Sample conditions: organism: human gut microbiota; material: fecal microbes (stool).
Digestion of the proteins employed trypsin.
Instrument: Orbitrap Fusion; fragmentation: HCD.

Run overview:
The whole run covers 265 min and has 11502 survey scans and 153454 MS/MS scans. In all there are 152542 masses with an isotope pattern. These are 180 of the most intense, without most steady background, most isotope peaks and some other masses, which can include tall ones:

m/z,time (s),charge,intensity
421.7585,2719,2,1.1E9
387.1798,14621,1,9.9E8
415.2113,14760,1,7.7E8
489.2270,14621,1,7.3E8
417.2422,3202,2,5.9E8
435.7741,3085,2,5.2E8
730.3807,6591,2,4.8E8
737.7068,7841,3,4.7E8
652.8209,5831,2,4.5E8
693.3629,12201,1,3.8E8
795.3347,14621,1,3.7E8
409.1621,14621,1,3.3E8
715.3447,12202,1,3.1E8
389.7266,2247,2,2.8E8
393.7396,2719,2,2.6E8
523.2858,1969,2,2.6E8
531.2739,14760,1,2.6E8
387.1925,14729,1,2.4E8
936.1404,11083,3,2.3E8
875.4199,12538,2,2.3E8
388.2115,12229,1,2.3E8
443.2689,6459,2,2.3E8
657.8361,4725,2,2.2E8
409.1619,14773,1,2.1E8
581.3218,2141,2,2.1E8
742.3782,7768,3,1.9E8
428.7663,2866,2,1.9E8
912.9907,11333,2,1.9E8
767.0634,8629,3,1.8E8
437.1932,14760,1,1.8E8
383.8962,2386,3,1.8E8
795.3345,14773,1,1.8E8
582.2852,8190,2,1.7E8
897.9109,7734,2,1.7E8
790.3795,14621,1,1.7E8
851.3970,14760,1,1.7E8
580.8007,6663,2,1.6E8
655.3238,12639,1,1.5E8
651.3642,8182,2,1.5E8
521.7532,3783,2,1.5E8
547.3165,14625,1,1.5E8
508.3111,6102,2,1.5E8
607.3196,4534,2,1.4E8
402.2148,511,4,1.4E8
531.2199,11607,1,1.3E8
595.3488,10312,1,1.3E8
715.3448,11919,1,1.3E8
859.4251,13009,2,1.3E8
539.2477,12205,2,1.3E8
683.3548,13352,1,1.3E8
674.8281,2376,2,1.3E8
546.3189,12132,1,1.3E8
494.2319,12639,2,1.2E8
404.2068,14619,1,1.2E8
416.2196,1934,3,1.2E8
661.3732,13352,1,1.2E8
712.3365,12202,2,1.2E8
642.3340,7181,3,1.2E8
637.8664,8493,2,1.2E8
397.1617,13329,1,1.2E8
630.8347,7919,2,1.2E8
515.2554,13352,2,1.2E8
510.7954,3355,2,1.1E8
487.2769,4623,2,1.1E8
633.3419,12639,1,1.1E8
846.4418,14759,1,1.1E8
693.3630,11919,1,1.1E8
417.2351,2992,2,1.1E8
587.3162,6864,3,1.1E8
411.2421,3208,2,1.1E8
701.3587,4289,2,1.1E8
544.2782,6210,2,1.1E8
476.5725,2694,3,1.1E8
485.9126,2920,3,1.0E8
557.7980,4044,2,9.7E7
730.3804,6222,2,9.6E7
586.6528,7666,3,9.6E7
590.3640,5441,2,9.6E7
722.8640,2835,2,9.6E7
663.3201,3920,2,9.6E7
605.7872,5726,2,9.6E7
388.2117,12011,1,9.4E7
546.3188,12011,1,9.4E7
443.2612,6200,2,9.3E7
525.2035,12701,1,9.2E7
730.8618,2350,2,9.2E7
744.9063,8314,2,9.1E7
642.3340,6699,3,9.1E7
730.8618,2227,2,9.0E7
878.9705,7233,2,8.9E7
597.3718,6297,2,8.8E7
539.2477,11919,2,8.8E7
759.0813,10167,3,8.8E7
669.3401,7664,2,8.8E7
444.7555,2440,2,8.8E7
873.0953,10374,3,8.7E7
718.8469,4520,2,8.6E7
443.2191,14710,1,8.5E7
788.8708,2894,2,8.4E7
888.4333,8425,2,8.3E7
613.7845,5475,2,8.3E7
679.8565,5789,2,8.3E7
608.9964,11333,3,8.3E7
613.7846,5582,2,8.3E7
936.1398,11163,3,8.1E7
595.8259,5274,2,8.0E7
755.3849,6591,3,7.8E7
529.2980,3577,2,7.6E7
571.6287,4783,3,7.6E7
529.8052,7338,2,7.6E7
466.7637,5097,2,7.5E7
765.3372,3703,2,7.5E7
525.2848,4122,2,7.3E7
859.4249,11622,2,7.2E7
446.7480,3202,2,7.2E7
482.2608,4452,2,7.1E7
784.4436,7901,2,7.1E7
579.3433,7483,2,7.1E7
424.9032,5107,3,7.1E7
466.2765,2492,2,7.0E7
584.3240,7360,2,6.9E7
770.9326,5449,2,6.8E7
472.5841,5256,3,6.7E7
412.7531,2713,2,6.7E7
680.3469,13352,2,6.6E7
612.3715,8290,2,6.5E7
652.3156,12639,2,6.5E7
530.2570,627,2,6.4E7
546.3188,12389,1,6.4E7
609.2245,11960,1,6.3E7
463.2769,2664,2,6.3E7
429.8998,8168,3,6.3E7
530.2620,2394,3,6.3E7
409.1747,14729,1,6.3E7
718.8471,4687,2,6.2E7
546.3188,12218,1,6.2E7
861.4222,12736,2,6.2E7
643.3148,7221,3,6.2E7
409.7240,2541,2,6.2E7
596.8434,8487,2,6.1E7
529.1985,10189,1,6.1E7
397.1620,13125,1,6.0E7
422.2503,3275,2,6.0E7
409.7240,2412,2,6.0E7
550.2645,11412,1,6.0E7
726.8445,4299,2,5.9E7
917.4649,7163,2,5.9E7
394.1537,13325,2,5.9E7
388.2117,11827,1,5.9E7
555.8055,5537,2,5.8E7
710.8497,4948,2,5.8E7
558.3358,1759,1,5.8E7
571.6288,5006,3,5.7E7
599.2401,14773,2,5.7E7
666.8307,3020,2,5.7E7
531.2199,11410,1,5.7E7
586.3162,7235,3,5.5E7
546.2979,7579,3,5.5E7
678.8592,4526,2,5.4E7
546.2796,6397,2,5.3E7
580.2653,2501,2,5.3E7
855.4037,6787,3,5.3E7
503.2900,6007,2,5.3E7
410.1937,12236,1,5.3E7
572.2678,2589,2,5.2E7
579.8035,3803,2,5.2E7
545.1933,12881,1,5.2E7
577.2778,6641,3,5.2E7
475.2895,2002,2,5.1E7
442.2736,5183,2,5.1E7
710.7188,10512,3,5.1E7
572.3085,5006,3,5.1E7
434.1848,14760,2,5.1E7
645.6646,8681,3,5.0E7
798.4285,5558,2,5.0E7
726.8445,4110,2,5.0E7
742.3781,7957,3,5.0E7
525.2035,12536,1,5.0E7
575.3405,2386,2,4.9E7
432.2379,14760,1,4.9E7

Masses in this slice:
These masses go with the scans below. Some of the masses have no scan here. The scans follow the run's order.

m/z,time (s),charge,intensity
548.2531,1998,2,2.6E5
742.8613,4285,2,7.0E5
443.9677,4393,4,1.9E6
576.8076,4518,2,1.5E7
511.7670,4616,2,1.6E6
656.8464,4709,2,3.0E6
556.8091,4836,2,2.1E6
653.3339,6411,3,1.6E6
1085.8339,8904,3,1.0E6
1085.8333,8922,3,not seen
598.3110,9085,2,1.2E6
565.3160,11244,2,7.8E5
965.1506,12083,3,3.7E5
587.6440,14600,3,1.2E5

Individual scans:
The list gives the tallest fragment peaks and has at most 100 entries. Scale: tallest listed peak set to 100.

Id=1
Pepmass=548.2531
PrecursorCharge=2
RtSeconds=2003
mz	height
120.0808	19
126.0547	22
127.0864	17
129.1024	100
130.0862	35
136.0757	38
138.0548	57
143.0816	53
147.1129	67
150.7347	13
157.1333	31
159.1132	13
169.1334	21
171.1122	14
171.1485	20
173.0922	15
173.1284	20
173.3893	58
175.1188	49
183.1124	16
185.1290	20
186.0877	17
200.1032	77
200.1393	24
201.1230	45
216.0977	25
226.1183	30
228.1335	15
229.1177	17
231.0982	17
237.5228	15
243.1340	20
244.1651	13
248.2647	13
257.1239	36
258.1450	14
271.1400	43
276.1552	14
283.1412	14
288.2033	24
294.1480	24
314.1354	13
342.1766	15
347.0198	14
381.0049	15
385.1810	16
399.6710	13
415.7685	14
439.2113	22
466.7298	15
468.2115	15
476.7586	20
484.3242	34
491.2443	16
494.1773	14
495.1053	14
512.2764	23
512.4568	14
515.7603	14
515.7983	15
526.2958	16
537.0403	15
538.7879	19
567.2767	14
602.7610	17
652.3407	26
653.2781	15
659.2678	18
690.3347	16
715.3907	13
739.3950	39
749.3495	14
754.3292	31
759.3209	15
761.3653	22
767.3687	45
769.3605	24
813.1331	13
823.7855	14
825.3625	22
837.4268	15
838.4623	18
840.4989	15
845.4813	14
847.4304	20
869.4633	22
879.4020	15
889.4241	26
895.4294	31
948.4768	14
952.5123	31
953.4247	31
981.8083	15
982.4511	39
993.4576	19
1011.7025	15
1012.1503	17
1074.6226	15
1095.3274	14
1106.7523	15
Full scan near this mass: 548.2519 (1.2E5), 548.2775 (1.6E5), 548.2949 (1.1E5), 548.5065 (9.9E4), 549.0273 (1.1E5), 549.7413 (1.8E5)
Likeliest peptide: [Carbamyl]-VGAATETEM[Oxidation]K (confidence 90%)
Fragment ions: {"147.1129": "y1", "294.1480": "y2", "653.2781": "y5", "754.3292": "y6", "825.3625": "y7", "953.4247": "y9", "143.0816": "b1", "200.1032": "b2", "271.1400": "b3", "342.1766": "b4", "129.1024": "y1-H2O", "130.0862": "y1-NH3", "690.3347": "y6-CH4SO", "761.3653": "y7-CH4SO", "889.4241": "y9-CH4SO", "468.2115": "y9-H2O++"}

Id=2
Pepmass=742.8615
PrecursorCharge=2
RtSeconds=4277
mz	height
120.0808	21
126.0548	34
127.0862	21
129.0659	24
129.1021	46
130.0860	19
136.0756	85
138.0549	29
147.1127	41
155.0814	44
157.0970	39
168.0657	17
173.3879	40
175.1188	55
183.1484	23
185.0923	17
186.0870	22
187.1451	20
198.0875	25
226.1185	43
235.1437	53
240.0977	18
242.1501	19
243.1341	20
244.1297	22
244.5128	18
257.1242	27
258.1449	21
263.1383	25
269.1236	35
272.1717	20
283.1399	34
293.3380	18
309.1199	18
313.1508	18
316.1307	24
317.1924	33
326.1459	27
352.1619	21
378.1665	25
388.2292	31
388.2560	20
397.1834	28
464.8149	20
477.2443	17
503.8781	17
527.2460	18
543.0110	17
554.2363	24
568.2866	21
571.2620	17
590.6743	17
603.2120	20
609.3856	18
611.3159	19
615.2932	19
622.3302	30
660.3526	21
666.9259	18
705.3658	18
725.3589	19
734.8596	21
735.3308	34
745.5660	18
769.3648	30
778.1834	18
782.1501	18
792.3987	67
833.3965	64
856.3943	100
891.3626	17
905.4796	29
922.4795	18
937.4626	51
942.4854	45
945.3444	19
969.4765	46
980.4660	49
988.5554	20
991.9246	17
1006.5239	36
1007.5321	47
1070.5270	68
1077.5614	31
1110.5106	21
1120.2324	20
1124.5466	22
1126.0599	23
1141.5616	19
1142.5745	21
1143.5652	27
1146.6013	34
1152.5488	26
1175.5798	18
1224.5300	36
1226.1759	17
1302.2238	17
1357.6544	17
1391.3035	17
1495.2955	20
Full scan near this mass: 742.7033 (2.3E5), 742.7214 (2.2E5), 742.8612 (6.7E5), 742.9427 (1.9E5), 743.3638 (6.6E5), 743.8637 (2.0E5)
Likeliest peptide: AGAGSATLSM[Oxidation]AYAAAR (confidence 99%)
Fragment ions: {"175.1188": "y1", "317.1924": "y3", "388.2292": "y4", "622.3302": "y6", "769.3648": "y7", "856.3943": "y8", "969.4765": "y9", "1070.5270": "y10", "1141.5616": "y11", "129.0659": "b2", "257.1242": "b4", "705.3658": "y7-CH4SO", "792.3987": "y8-CH4SO", "905.4796": "y9-CH4SO", "1006.5239": "y10-CH4SO", "1077.5614": "y11-CH4SO", "1124.5466": "y11-NH3", "326.1459": "b5-H2O", "397.1834": "b6-H2O", "611.3159": "b8-H2O", "186.0870": "int GAG", "136.0756": "immonium Y", "1142.5745": "y11 M+1"}

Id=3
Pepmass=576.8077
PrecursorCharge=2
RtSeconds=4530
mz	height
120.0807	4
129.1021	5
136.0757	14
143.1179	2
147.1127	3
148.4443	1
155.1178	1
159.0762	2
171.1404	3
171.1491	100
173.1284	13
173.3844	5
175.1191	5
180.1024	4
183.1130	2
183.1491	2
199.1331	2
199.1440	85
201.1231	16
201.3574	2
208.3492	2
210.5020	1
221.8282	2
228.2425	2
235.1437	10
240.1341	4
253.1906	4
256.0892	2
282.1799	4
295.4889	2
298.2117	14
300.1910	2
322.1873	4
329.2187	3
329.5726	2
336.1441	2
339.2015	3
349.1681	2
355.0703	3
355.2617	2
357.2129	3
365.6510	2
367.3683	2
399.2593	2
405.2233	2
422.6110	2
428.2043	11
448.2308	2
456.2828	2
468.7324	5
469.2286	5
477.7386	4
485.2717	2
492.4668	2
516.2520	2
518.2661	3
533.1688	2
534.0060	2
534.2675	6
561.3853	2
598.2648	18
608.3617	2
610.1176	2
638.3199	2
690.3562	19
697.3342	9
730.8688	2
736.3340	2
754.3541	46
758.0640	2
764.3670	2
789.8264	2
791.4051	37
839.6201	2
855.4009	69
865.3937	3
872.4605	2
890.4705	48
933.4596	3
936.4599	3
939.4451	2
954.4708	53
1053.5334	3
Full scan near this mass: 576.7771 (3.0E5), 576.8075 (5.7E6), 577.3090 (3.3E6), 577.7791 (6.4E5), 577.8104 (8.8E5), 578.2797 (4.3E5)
Likeliest peptide: VVVTGVEM[Oxidation]FR (confidence 99%)
Fragment ions: {"175.1191": "y1", "322.1873": "y2", "598.2648": "y4", "697.3342": "y5", "349.1681": "y5++", "754.3541": "y6", "855.4009": "y7", "428.2043": "y7++", "954.4708": "y8", "477.7386": "y8++", "1053.5334": "y9", "199.1440": "b2", "298.2117": "b3", "399.2593": "b4", "456.2828": "b5", "405.2233": "y3-CH4SO", "534.2675": "y4-CH4SO", "690.3562": "y6-CH4SO", "791.4051": "y7-CH4SO", "890.4705": "y8-CH4SO", "936.4599": "y8-H2O", "468.7324": "y8-H2O++", "518.2661": "y9-H2O++", "171.1491": "a2", "159.0762": "int TG", "173.1284": "int VT-CO", "183.1130": "int VT-H2O", "201.1231": "int VT", "282.1799": "int VVT-H2O", "300.1910": "int VVT", "357.2129": "int VVTG", "120.0807": "immonium F"}

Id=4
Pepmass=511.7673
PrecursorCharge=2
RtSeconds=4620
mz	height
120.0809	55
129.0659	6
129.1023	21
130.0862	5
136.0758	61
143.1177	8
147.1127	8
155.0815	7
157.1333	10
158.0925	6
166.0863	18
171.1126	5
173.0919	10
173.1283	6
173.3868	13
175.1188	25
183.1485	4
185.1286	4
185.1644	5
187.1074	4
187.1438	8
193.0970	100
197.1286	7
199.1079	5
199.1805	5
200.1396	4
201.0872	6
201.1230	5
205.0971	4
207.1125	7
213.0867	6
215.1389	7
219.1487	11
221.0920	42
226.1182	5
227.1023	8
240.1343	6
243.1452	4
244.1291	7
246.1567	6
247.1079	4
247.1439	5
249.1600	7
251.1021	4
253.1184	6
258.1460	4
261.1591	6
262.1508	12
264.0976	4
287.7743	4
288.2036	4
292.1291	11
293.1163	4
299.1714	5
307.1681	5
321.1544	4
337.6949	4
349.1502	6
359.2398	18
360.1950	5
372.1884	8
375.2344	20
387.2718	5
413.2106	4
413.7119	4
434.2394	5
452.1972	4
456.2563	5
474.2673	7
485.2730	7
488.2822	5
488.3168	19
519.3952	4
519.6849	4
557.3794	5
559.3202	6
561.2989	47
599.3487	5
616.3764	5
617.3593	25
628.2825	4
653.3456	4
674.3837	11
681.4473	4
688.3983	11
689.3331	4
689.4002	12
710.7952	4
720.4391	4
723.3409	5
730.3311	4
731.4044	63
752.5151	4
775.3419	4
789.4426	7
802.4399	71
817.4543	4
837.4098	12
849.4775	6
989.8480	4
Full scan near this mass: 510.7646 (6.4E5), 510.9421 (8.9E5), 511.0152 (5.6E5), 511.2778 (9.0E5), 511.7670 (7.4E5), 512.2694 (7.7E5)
Likeliest peptide: GYAGLSDLAR (confidence 99%)
Fragment ions: {"175.1188": "y1", "246.1567": "y2", "359.2398": "y3", "474.2673": "y4", "561.2989": "y5", "674.3837": "y6", "337.6949": "y6++", "731.4044": "y7", "802.4399": "y8", "221.0920": "b2", "292.1291": "b3", "349.1502": "b4", "158.0925": "y1-NH3", "456.2563": "y4-H2O", "193.0970": "a2", "321.1544": "a4", "129.0659": "int AG", "143.1177": "int GL-CO", "157.1333": "int LA-CO", "171.1126": "int GL", "173.1283": "int LS-CO", "185.1286": "int LA", "201.1230": "int LS", "240.1343": "int GLS-H2O", "258.1460": "int GLS", "136.0758": "immonium Y"}
Looks chimeric with: NKEIQETAEILSR/3 at m/z 510.94, with b2 243.1452, y2 262.1508, b3 372.1884, y3 375.2344, b4 485.2730, y4 488.3168, y5 617.3593, y6 688.3983, y7 789.4426

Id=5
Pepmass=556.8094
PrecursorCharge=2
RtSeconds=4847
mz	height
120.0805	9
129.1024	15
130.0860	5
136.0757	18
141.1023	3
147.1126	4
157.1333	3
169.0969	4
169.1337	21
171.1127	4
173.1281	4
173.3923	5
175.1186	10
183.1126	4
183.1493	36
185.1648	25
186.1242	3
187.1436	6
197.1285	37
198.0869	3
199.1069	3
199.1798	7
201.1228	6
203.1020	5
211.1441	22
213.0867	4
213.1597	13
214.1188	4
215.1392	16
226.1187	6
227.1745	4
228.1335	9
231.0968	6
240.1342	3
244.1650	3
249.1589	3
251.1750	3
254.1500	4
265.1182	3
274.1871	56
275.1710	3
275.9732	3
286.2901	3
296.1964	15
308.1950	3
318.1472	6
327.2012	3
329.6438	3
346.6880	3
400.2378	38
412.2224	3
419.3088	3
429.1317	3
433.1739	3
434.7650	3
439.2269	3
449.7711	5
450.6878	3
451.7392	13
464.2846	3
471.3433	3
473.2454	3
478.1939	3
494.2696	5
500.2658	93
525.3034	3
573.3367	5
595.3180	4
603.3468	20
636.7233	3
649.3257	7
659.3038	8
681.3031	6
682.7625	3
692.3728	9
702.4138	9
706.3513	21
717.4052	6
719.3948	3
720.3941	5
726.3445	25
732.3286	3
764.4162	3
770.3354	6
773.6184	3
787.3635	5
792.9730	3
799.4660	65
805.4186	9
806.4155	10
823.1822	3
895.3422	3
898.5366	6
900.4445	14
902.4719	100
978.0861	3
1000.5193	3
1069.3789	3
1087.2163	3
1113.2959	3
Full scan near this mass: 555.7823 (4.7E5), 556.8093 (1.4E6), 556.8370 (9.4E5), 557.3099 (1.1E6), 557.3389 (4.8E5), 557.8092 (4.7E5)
Likeliest peptide: LPPVGPYDVR (confidence 90%)
Fragment ions: {"175.1186": "y1", "274.1871": "y2", "649.3257": "y5", "706.3513": "y6", "805.4186": "y7", "902.4719": "y8", "451.7392": "y8++", "500.2658": "y9++", "211.1441": "b2", "308.1950": "b3", "464.2846": "b5", "183.1493": "a2", "254.1500": "int PVG", "433.1739": "int GPYD", "136.0757": "immonium Y"}

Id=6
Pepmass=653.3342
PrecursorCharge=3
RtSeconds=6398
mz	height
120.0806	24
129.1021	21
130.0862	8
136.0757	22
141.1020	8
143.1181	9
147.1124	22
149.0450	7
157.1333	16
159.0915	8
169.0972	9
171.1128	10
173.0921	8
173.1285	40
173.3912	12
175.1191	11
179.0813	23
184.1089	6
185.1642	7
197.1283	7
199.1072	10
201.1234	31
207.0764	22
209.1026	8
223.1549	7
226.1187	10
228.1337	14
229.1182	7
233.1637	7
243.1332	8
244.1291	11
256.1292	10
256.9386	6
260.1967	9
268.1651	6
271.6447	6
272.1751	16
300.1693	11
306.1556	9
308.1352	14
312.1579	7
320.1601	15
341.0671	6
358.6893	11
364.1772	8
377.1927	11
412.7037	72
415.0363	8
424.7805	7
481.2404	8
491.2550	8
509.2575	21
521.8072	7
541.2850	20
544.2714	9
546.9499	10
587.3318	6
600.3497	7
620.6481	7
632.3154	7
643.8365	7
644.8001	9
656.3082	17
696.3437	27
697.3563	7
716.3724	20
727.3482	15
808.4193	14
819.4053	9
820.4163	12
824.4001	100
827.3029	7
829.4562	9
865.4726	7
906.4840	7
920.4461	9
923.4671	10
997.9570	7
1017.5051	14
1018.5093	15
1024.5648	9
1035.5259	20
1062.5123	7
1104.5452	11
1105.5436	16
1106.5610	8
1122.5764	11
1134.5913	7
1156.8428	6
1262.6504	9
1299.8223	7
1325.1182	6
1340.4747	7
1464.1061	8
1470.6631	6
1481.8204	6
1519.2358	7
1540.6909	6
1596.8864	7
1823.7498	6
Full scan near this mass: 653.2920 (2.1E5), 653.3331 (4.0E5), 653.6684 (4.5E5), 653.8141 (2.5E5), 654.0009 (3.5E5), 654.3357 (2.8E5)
Likeliest peptide: KELESRYEVALENYSK (confidence 35%)
Fragment ions: {"147.1124": "y1", "199.1072": "y3++", "256.1292": "y4++", "377.1927": "y6++", "824.4001": "y7", "412.7037": "y7++", "923.4671": "y8", "906.4840": "b7", "1035.5259": "b8", "1134.5913": "b9", "129.1021": "y1-H2O", "130.0862": "y1-NH3", "1017.5051": "b8-H2O", "509.2575": "b8-H2O++", "136.0757": "immonium Y", "1018.5093": "b8-H2O M+1"}

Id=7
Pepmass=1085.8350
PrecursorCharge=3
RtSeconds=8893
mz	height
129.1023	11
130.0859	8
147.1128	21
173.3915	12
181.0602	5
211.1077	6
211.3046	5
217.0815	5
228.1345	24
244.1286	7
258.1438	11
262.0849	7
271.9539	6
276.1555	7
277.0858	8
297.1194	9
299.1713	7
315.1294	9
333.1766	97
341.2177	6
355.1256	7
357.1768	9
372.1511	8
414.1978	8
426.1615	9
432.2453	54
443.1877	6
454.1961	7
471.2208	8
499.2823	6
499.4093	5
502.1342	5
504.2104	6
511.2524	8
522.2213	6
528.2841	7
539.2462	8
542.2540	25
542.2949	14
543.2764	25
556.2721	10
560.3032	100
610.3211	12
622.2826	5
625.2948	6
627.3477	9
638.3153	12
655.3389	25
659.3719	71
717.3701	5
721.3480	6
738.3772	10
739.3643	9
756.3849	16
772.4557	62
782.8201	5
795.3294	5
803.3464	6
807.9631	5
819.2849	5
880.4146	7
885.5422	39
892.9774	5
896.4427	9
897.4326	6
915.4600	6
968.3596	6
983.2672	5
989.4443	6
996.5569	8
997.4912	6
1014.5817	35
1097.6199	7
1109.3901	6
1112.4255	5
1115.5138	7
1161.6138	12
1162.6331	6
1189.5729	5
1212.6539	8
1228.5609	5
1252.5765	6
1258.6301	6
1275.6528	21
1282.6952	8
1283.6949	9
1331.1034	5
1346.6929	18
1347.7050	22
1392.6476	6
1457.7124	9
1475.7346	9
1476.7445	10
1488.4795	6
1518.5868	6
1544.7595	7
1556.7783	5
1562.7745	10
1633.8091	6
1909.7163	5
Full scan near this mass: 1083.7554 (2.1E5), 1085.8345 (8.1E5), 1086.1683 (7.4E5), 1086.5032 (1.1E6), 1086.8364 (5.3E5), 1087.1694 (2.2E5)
Likeliest peptide: VQENALTGTTTEM[Oxidation]DDASEANM[Oxidation]ELLVQVGEK (confidence 99%)
Fragment ions: {"147.1128": "y1", "276.1555": "y2", "333.1766": "y3", "432.2453": "y4", "560.3032": "y5", "659.3719": "y6", "772.4557": "y7", "885.5422": "y8", "1014.5817": "y9", "1161.6138": "y10", "1275.6528": "y11", "1346.6929": "y12", "1475.7346": "y13", "738.3772": "y13++", "1562.7745": "y14", "1633.8091": "y15", "228.1345": "b2", "357.1768": "b3", "471.2208": "b4", "542.2540": "b5", "655.3389": "b6", "756.3849": "b7", "129.1023": "y1-H2O", "130.0859": "y1-NH3", "258.1438": "y2-H2O", "542.2949": "y5-H2O", "543.2764": "y5-NH3", "499.2823": "y9-NH3++", "1097.6199": "y10-CH4SO", "1258.6301": "y11-NH3", "1282.6952": "y12-CH4SO", "1544.7595": "y14-H2O", "211.1077": "b2-NH3", "454.1961": "b4-NH3", "638.3153": "b6-NH3", "739.3643": "b7-NH3", "896.4427": "b9-H2O", "897.4326": "b9-NH3", "997.4912": "b10-H2O", "1228.5609": "b12-NH3", "627.3477": "a6", "217.0815": "int SE", "262.0849": "int NM[Oxidation]", "277.0858": "int EM[Oxidation]", "297.1194": "int ENA-H2O", "299.1713": "int NAL", "315.1294": "int ENA", "341.2177": "int LVQ", "372.1511": "int QEN", "414.1978": "int QVGE", "443.1877": "int QENA", "504.2104": "int NM[Oxidation]EL", "1283.6949": "y12-CH4SO M+1", "1347.7050": "y12 M+1", "1476.7445": "y13 M+1"}

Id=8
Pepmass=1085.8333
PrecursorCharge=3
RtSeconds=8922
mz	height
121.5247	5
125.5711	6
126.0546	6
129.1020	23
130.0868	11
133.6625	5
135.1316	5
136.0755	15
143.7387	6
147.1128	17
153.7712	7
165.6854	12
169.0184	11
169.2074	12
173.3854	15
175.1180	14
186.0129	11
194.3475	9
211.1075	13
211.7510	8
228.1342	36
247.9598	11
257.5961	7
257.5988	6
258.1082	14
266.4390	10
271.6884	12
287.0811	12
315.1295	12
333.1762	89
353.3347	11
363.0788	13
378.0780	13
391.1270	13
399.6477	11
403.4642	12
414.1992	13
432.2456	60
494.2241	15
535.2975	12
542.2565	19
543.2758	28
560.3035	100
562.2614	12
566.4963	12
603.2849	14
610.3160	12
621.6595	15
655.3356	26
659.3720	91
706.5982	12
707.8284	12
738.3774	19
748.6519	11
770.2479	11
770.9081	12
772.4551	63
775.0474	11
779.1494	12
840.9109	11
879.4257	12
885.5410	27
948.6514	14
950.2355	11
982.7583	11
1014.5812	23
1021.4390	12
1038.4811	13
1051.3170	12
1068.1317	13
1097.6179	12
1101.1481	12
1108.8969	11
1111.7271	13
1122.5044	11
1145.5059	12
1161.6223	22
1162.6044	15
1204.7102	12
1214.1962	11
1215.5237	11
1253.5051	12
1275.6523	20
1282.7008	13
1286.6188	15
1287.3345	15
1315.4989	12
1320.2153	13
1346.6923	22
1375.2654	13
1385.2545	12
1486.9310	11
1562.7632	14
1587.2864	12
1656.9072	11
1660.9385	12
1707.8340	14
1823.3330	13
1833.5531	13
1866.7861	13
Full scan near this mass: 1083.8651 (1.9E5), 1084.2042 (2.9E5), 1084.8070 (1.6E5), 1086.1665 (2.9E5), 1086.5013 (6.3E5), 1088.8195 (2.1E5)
Same precursor as scan 7 and at about the same time. Recurring here: that scan's y7, y8, y9, y10, y11, y12, y13++ and y14.
Likeliest peptide: VQENALTGTTTEM[Oxidation]DDASEANM[Oxidation]ELLVQVGEK (confidence 99%)
Fragment ions: {"147.1128": "y1", "333.1762": "y3", "432.2456": "y4", "560.3035": "y5", "659.3720": "y6", "772.4551": "y7", "885.5410": "y8", "1014.5812": "y9", "1161.6223": "y10", "1275.6523": "y11", "1346.6923": "y12", "738.3774": "y13++", "1562.7632": "y14", "228.1342": "b2", "542.2565": "b5", "655.3356": "b6", "129.1020": "y1-H2O", "130.0868": "y1-NH3", "543.2758": "y5-NH3", "1097.6179": "y10-CH4SO", "1282.7008": "y12-CH4SO", "211.1075": "b2-NH3", "258.1082": "int QE", "315.1295": "int ENA", "391.1270": "int NM[Oxidation]E", "414.1992": "int QVGE"}

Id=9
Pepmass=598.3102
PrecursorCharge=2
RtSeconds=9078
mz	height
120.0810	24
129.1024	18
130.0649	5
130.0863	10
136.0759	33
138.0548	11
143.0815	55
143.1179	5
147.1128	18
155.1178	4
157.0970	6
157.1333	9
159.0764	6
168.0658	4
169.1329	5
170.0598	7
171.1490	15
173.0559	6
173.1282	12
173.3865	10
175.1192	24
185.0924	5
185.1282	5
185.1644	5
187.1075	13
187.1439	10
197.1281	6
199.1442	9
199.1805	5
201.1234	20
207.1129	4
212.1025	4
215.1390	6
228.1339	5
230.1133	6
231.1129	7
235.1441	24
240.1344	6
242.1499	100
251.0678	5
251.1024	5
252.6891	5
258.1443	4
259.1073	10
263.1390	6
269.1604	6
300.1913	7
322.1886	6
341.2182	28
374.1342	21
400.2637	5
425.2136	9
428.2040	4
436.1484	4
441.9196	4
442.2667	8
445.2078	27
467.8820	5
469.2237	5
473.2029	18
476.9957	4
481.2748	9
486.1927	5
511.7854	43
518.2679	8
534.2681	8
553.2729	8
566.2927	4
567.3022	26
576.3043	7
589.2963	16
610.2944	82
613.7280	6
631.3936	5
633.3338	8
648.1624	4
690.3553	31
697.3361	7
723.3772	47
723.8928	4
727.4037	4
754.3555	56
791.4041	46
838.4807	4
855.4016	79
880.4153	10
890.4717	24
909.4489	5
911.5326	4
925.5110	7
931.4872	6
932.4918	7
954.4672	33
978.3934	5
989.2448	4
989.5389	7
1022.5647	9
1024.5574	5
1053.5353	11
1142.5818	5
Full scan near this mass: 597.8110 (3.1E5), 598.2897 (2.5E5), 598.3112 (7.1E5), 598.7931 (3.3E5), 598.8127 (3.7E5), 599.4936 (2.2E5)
Compared with scan 3, the neutral mass is about 43.01 Da heavier. Shared peaks include scan 3's y1, y2, y5, y6, y7, y7++, y8 and y9. Moved by the same mass: that scan's b2 to 242.1499, b3 to 341.2182, b4 to 442.2667.
Likeliest peptide: [Carbamyl]-VVVTGVEM[Oxidation]FR (confidence 90%)
Fragment ions: {"175.1192": "y1", "322.1886": "y2", "469.2237": "y3", "697.3361": "y5", "754.3555": "y6", "855.4016": "y7", "428.2040": "y7++", "954.4672": "y8", "1053.5353": "y9", "143.0815": "b1", "242.1499": "b2", "341.2182": "b3", "442.2667": "b4", "727.4037": "b7", "534.2681": "y4-CH4SO", "633.3338": "y5-CH4SO", "690.3553": "y6-CH4SO", "791.4041": "y7-CH4SO", "890.4717": "y8-CH4SO", "989.5389": "y9-CH4SO", "518.2679": "y9-H2O++", "481.2748": "b5-H2O", "240.1344": "int VTG-H2O", "258.1443": "int VTG", "300.1913": "int VVT", "120.0810": "immonium F"}

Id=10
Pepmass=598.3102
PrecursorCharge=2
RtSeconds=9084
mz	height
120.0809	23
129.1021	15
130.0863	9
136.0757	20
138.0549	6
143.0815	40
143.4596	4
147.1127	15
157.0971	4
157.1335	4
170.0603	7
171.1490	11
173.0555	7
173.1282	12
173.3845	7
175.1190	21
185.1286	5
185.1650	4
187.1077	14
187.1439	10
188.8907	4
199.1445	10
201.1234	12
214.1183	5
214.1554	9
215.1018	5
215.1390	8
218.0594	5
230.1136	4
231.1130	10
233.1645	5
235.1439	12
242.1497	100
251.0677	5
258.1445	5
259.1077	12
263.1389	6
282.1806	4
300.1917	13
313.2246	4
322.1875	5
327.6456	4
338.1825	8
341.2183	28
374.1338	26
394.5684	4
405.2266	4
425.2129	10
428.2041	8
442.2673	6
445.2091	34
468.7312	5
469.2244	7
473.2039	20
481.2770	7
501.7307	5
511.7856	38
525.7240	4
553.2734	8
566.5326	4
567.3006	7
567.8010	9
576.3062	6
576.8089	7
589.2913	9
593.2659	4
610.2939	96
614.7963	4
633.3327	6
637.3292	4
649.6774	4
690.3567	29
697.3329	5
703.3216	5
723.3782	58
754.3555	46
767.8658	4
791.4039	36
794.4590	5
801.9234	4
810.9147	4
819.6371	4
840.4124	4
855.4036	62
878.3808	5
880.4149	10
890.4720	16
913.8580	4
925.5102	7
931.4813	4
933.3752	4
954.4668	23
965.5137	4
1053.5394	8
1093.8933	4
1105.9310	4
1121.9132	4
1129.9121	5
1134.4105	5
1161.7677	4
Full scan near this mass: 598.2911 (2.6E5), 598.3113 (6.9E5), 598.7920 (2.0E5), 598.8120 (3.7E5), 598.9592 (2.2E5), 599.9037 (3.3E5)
The same precursor as scan 9 and at about the same time. Shared peaks include scan 9's y2, y3, y5, y6, y7, y7++, y8 and y9.
Likeliest peptide: [Carbamyl]-VVVTGVEM[Oxidation]FR (confidence 90%)
Fragment ions: {"175.1190": "y1", "322.1875": "y2", "469.2244": "y3", "697.3329": "y5", "754.3555": "y6", "855.4036": "y7", "428.2041": "y7++", "954.4668": "y8", "1053.5394": "y9", "143.0815": "b1", "242.1497": "b2", "341.2183": "b3", "442.2673": "b4", "405.2266": "y3-CH4SO", "633.3327": "y5-CH4SO", "690.3567": "y6-CH4SO", "791.4039": "y7-CH4SO", "890.4720": "y8-CH4SO", "468.7312": "y8-H2O++", "481.2770": "b5-H2O", "214.1554": "a2", "313.2246": "a3", "258.1445": "int VTG", "282.1806": "int VVT-H2O", "300.1917": "int VVT", "120.0809": "immonium F"}

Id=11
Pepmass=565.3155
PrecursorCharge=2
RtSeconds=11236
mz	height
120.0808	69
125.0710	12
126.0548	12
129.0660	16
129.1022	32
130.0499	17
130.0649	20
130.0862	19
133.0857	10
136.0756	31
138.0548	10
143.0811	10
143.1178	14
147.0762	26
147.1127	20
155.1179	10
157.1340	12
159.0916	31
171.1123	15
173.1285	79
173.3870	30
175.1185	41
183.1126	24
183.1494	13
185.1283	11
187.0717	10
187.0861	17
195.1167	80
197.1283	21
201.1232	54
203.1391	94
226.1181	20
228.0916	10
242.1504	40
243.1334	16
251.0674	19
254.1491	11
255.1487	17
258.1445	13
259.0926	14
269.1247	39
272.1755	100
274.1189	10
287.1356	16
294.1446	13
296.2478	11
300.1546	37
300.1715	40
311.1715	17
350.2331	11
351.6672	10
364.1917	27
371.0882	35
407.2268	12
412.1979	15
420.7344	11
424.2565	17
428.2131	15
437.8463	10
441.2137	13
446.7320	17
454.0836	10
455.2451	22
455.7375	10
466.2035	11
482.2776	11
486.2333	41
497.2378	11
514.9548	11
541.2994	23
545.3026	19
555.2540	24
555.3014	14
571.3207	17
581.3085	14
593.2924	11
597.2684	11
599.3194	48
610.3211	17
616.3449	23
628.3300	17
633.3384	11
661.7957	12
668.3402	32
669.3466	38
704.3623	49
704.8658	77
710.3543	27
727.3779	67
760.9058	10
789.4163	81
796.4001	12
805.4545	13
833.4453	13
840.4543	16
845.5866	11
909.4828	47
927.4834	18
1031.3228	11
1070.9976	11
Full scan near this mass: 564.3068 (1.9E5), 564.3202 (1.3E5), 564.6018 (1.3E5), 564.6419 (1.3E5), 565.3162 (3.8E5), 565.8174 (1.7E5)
Likeliest peptide: WIGELQLSIA (confidence 99%)
Fragment ions: {"203.1391": "y2", "300.1715": "b2", "486.2333": "b4", "599.3194": "b5", "727.3779": "b6", "840.4543": "b7", "927.4834": "b8", "185.1283": "y2-H2O", "581.3085": "b5-H2O", "710.3543": "b6-NH3", "909.4828": "b8-H2O", "272.1755": "a2", "571.3207": "a5", "300.1546": "int IGE", "428.2131": "int GELQ", "159.0916": "immonium W"}

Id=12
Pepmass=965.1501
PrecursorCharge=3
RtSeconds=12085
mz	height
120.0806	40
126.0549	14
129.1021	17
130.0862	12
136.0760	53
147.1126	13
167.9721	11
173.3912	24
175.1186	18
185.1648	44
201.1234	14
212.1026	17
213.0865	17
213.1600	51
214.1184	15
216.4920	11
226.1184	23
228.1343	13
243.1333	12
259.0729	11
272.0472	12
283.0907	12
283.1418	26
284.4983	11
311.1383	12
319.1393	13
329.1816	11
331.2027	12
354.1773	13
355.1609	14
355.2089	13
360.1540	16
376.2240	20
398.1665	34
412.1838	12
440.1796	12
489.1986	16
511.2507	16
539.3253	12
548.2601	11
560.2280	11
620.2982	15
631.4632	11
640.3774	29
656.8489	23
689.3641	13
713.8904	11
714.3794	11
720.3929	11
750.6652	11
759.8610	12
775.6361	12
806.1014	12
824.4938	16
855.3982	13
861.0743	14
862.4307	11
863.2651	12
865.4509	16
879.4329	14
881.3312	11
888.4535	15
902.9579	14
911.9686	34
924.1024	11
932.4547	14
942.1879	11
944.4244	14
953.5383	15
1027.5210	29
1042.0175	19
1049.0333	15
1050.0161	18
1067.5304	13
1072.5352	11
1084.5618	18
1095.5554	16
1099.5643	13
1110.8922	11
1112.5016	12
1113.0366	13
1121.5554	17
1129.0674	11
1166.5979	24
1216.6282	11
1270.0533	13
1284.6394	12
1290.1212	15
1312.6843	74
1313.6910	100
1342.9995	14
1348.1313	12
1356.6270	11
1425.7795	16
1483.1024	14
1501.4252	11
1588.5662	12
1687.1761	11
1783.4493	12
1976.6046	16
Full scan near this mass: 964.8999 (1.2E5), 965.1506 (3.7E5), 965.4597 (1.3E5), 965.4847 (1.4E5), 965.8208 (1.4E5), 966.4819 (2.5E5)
Likeliest peptide: LVYFETFGNPNADLPDFEAITAIAHK (confidence 90%)
Fragment ions: {"147.1126": "y1", "355.2089": "y3", "539.3253": "y5", "640.3774": "y6", "824.4938": "y8", "953.5383": "y9", "1312.6843": "y12", "656.8489": "y12++", "1425.7795": "y13", "911.9686": "y17++", "1121.5554": "y21++", "213.1600": "b2", "376.2240": "b3", "129.1021": "y1-H2O", "130.0862": "y1-NH3", "902.9579": "y17-H2O++", "1113.0366": "y21-NH3++", "185.1648": "a2", "283.1418": "int PNA", "319.1393": "int FGN", "360.1540": "int PDF", "398.1665": "int PNAD", "440.1796": "int YFE", "489.1986": "int PDFE", "511.2507": "int PNADL", "120.0806": "immonium F", "136.0760": "immonium Y", "1313.6910": "y12 M+1"}

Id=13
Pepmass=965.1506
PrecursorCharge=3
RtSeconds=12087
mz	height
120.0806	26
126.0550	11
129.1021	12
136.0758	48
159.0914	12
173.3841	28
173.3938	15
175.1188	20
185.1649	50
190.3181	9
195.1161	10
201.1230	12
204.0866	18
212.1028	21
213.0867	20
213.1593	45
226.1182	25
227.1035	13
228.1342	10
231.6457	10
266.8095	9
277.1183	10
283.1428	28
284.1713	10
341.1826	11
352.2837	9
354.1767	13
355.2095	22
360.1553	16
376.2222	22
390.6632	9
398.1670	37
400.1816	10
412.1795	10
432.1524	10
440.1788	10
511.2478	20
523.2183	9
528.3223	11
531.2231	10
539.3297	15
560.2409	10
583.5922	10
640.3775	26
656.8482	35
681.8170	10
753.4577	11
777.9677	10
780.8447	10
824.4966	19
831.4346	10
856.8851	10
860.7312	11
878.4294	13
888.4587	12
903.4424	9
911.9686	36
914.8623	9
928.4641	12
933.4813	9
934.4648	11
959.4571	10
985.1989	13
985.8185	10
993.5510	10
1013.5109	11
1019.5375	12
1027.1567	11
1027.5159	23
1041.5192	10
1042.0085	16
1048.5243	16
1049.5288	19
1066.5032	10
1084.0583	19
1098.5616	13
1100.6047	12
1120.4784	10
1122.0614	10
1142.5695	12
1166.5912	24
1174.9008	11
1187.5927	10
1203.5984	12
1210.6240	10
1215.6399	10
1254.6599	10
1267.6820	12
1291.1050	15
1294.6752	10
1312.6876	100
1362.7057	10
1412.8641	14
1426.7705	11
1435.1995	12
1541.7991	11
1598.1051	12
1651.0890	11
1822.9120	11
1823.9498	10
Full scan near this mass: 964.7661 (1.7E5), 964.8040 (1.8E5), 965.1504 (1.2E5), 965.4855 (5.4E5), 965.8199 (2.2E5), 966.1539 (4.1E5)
The same precursor as scan 12 and at about the same time. Recurring here: scan 12's b3, y3, y5, y6, y8, y12, y12++ and y17++.
Likeliest peptide: LVYFETFGNPNADLPDFEAITAIAHK (confidence 90%)
Fragment ions: {"284.1713": "y2", "355.2095": "y3", "539.3297": "y5", "640.3775": "y6", "753.4577": "y7", "824.4966": "y8", "1100.6047": "y10", "1215.6399": "y11", "1312.6876": "y12", "656.8482": "y12++", "911.9686": "y17++", "213.1593": "b2", "376.2222": "b3", "129.1021": "y1-H2O", "1294.6752": "y12-H2O", "185.1649": "a2", "360.1553": "int PDF", "398.1670": "int PNAD", "440.1788": "int YFE", "511.2478": "int PNADL", "120.0806": "immonium F", "136.0758": "immonium Y"}

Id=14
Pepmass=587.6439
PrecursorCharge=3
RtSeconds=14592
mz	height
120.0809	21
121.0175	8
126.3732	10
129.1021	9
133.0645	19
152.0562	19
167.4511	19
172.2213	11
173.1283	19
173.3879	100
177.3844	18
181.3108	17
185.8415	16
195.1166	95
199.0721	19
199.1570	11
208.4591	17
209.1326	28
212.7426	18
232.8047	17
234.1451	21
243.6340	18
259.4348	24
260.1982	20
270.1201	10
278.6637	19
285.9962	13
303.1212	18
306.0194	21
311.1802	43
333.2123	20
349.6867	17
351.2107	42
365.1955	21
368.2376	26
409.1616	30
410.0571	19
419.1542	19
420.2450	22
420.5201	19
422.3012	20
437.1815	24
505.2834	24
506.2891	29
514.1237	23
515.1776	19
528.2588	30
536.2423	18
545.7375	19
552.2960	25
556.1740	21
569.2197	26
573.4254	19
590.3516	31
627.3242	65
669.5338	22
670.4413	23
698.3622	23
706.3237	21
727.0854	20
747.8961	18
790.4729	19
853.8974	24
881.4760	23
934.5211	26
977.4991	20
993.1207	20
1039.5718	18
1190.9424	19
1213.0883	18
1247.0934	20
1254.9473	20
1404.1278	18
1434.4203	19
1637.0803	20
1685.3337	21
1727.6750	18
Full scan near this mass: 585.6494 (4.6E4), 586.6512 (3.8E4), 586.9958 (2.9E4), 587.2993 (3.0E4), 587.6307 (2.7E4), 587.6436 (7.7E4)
Likeliest peptide: HNLYVAESGSLAVSVSK (confidence 99%)
Fragment ions: {"234.1451": "y2", "333.2123": "y3", "420.2450": "y4", "590.3516": "y6", "790.4729": "y8", "934.5211": "y10", "365.1955": "b3", "528.2588": "b4", "627.3242": "b5", "698.3622": "b6", "349.6867": "b6++", "129.1021": "y1-H2O"}

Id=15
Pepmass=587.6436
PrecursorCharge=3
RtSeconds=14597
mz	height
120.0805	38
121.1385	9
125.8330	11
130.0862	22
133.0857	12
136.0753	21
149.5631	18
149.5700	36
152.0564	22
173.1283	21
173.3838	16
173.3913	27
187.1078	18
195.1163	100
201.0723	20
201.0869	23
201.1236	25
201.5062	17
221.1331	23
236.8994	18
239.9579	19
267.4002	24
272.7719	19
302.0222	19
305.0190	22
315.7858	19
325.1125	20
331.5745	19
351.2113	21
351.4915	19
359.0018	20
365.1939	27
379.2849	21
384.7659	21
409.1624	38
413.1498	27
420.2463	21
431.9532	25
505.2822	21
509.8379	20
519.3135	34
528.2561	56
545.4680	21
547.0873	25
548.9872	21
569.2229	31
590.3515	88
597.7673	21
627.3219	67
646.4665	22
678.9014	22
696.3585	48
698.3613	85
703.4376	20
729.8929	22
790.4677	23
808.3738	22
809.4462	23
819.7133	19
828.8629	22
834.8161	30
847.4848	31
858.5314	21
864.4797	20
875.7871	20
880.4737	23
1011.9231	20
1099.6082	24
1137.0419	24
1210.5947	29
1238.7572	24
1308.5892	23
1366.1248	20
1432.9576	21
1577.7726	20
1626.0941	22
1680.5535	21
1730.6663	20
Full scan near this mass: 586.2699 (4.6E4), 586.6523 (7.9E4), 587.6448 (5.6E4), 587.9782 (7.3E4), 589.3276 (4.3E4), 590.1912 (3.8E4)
Same precursor as scan 14 and at about the same time. Recurring here: scan 14's b3, b4, b5, b6, y4, y6 and y8.
Likeliest peptide: HNLYVAESGSLAVSVSK (confidence 99%)
Fragment ions: {"420.2463": "y4", "519.3135": "y5", "590.3515": "y6", "703.4376": "y7", "790.4677": "y8", "847.4848": "y9", "365.1939": "b3", "528.2561": "b4", "627.3219": "b5", "698.3613": "b6", "130.0862": "y1-NH3", "136.0753": "immonium Y"}

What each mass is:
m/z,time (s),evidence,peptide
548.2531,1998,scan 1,[Carbamyl]-VGAATETEM[Oxidation]K
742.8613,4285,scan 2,AGAGSATLSM[Oxidation]AYAAAR
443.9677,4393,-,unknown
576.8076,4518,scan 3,VVVTGVEM[Oxidation]FR
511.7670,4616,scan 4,GYAGLSDLAR
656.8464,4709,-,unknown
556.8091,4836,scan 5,LPPVGPYDVR
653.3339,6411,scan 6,KELESRYEVALENYSK (only a guess)
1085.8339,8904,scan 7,VQENALTGTTTEM[Oxidation]DDASEANM[Oxidation]ELLVQVGEK
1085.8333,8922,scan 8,VQENALTGTTTEM[Oxidation]DDASEANM[Oxidation]ELLVQVGEK
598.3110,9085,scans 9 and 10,[Carbamyl]-VVVTGVEM[Oxidation]FR
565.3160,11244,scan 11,WIGELQLSIA
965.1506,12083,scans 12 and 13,LVYFETFGNPNADLPDFEAITAIAHK
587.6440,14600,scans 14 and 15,HNLYVAESGSLAVSVSK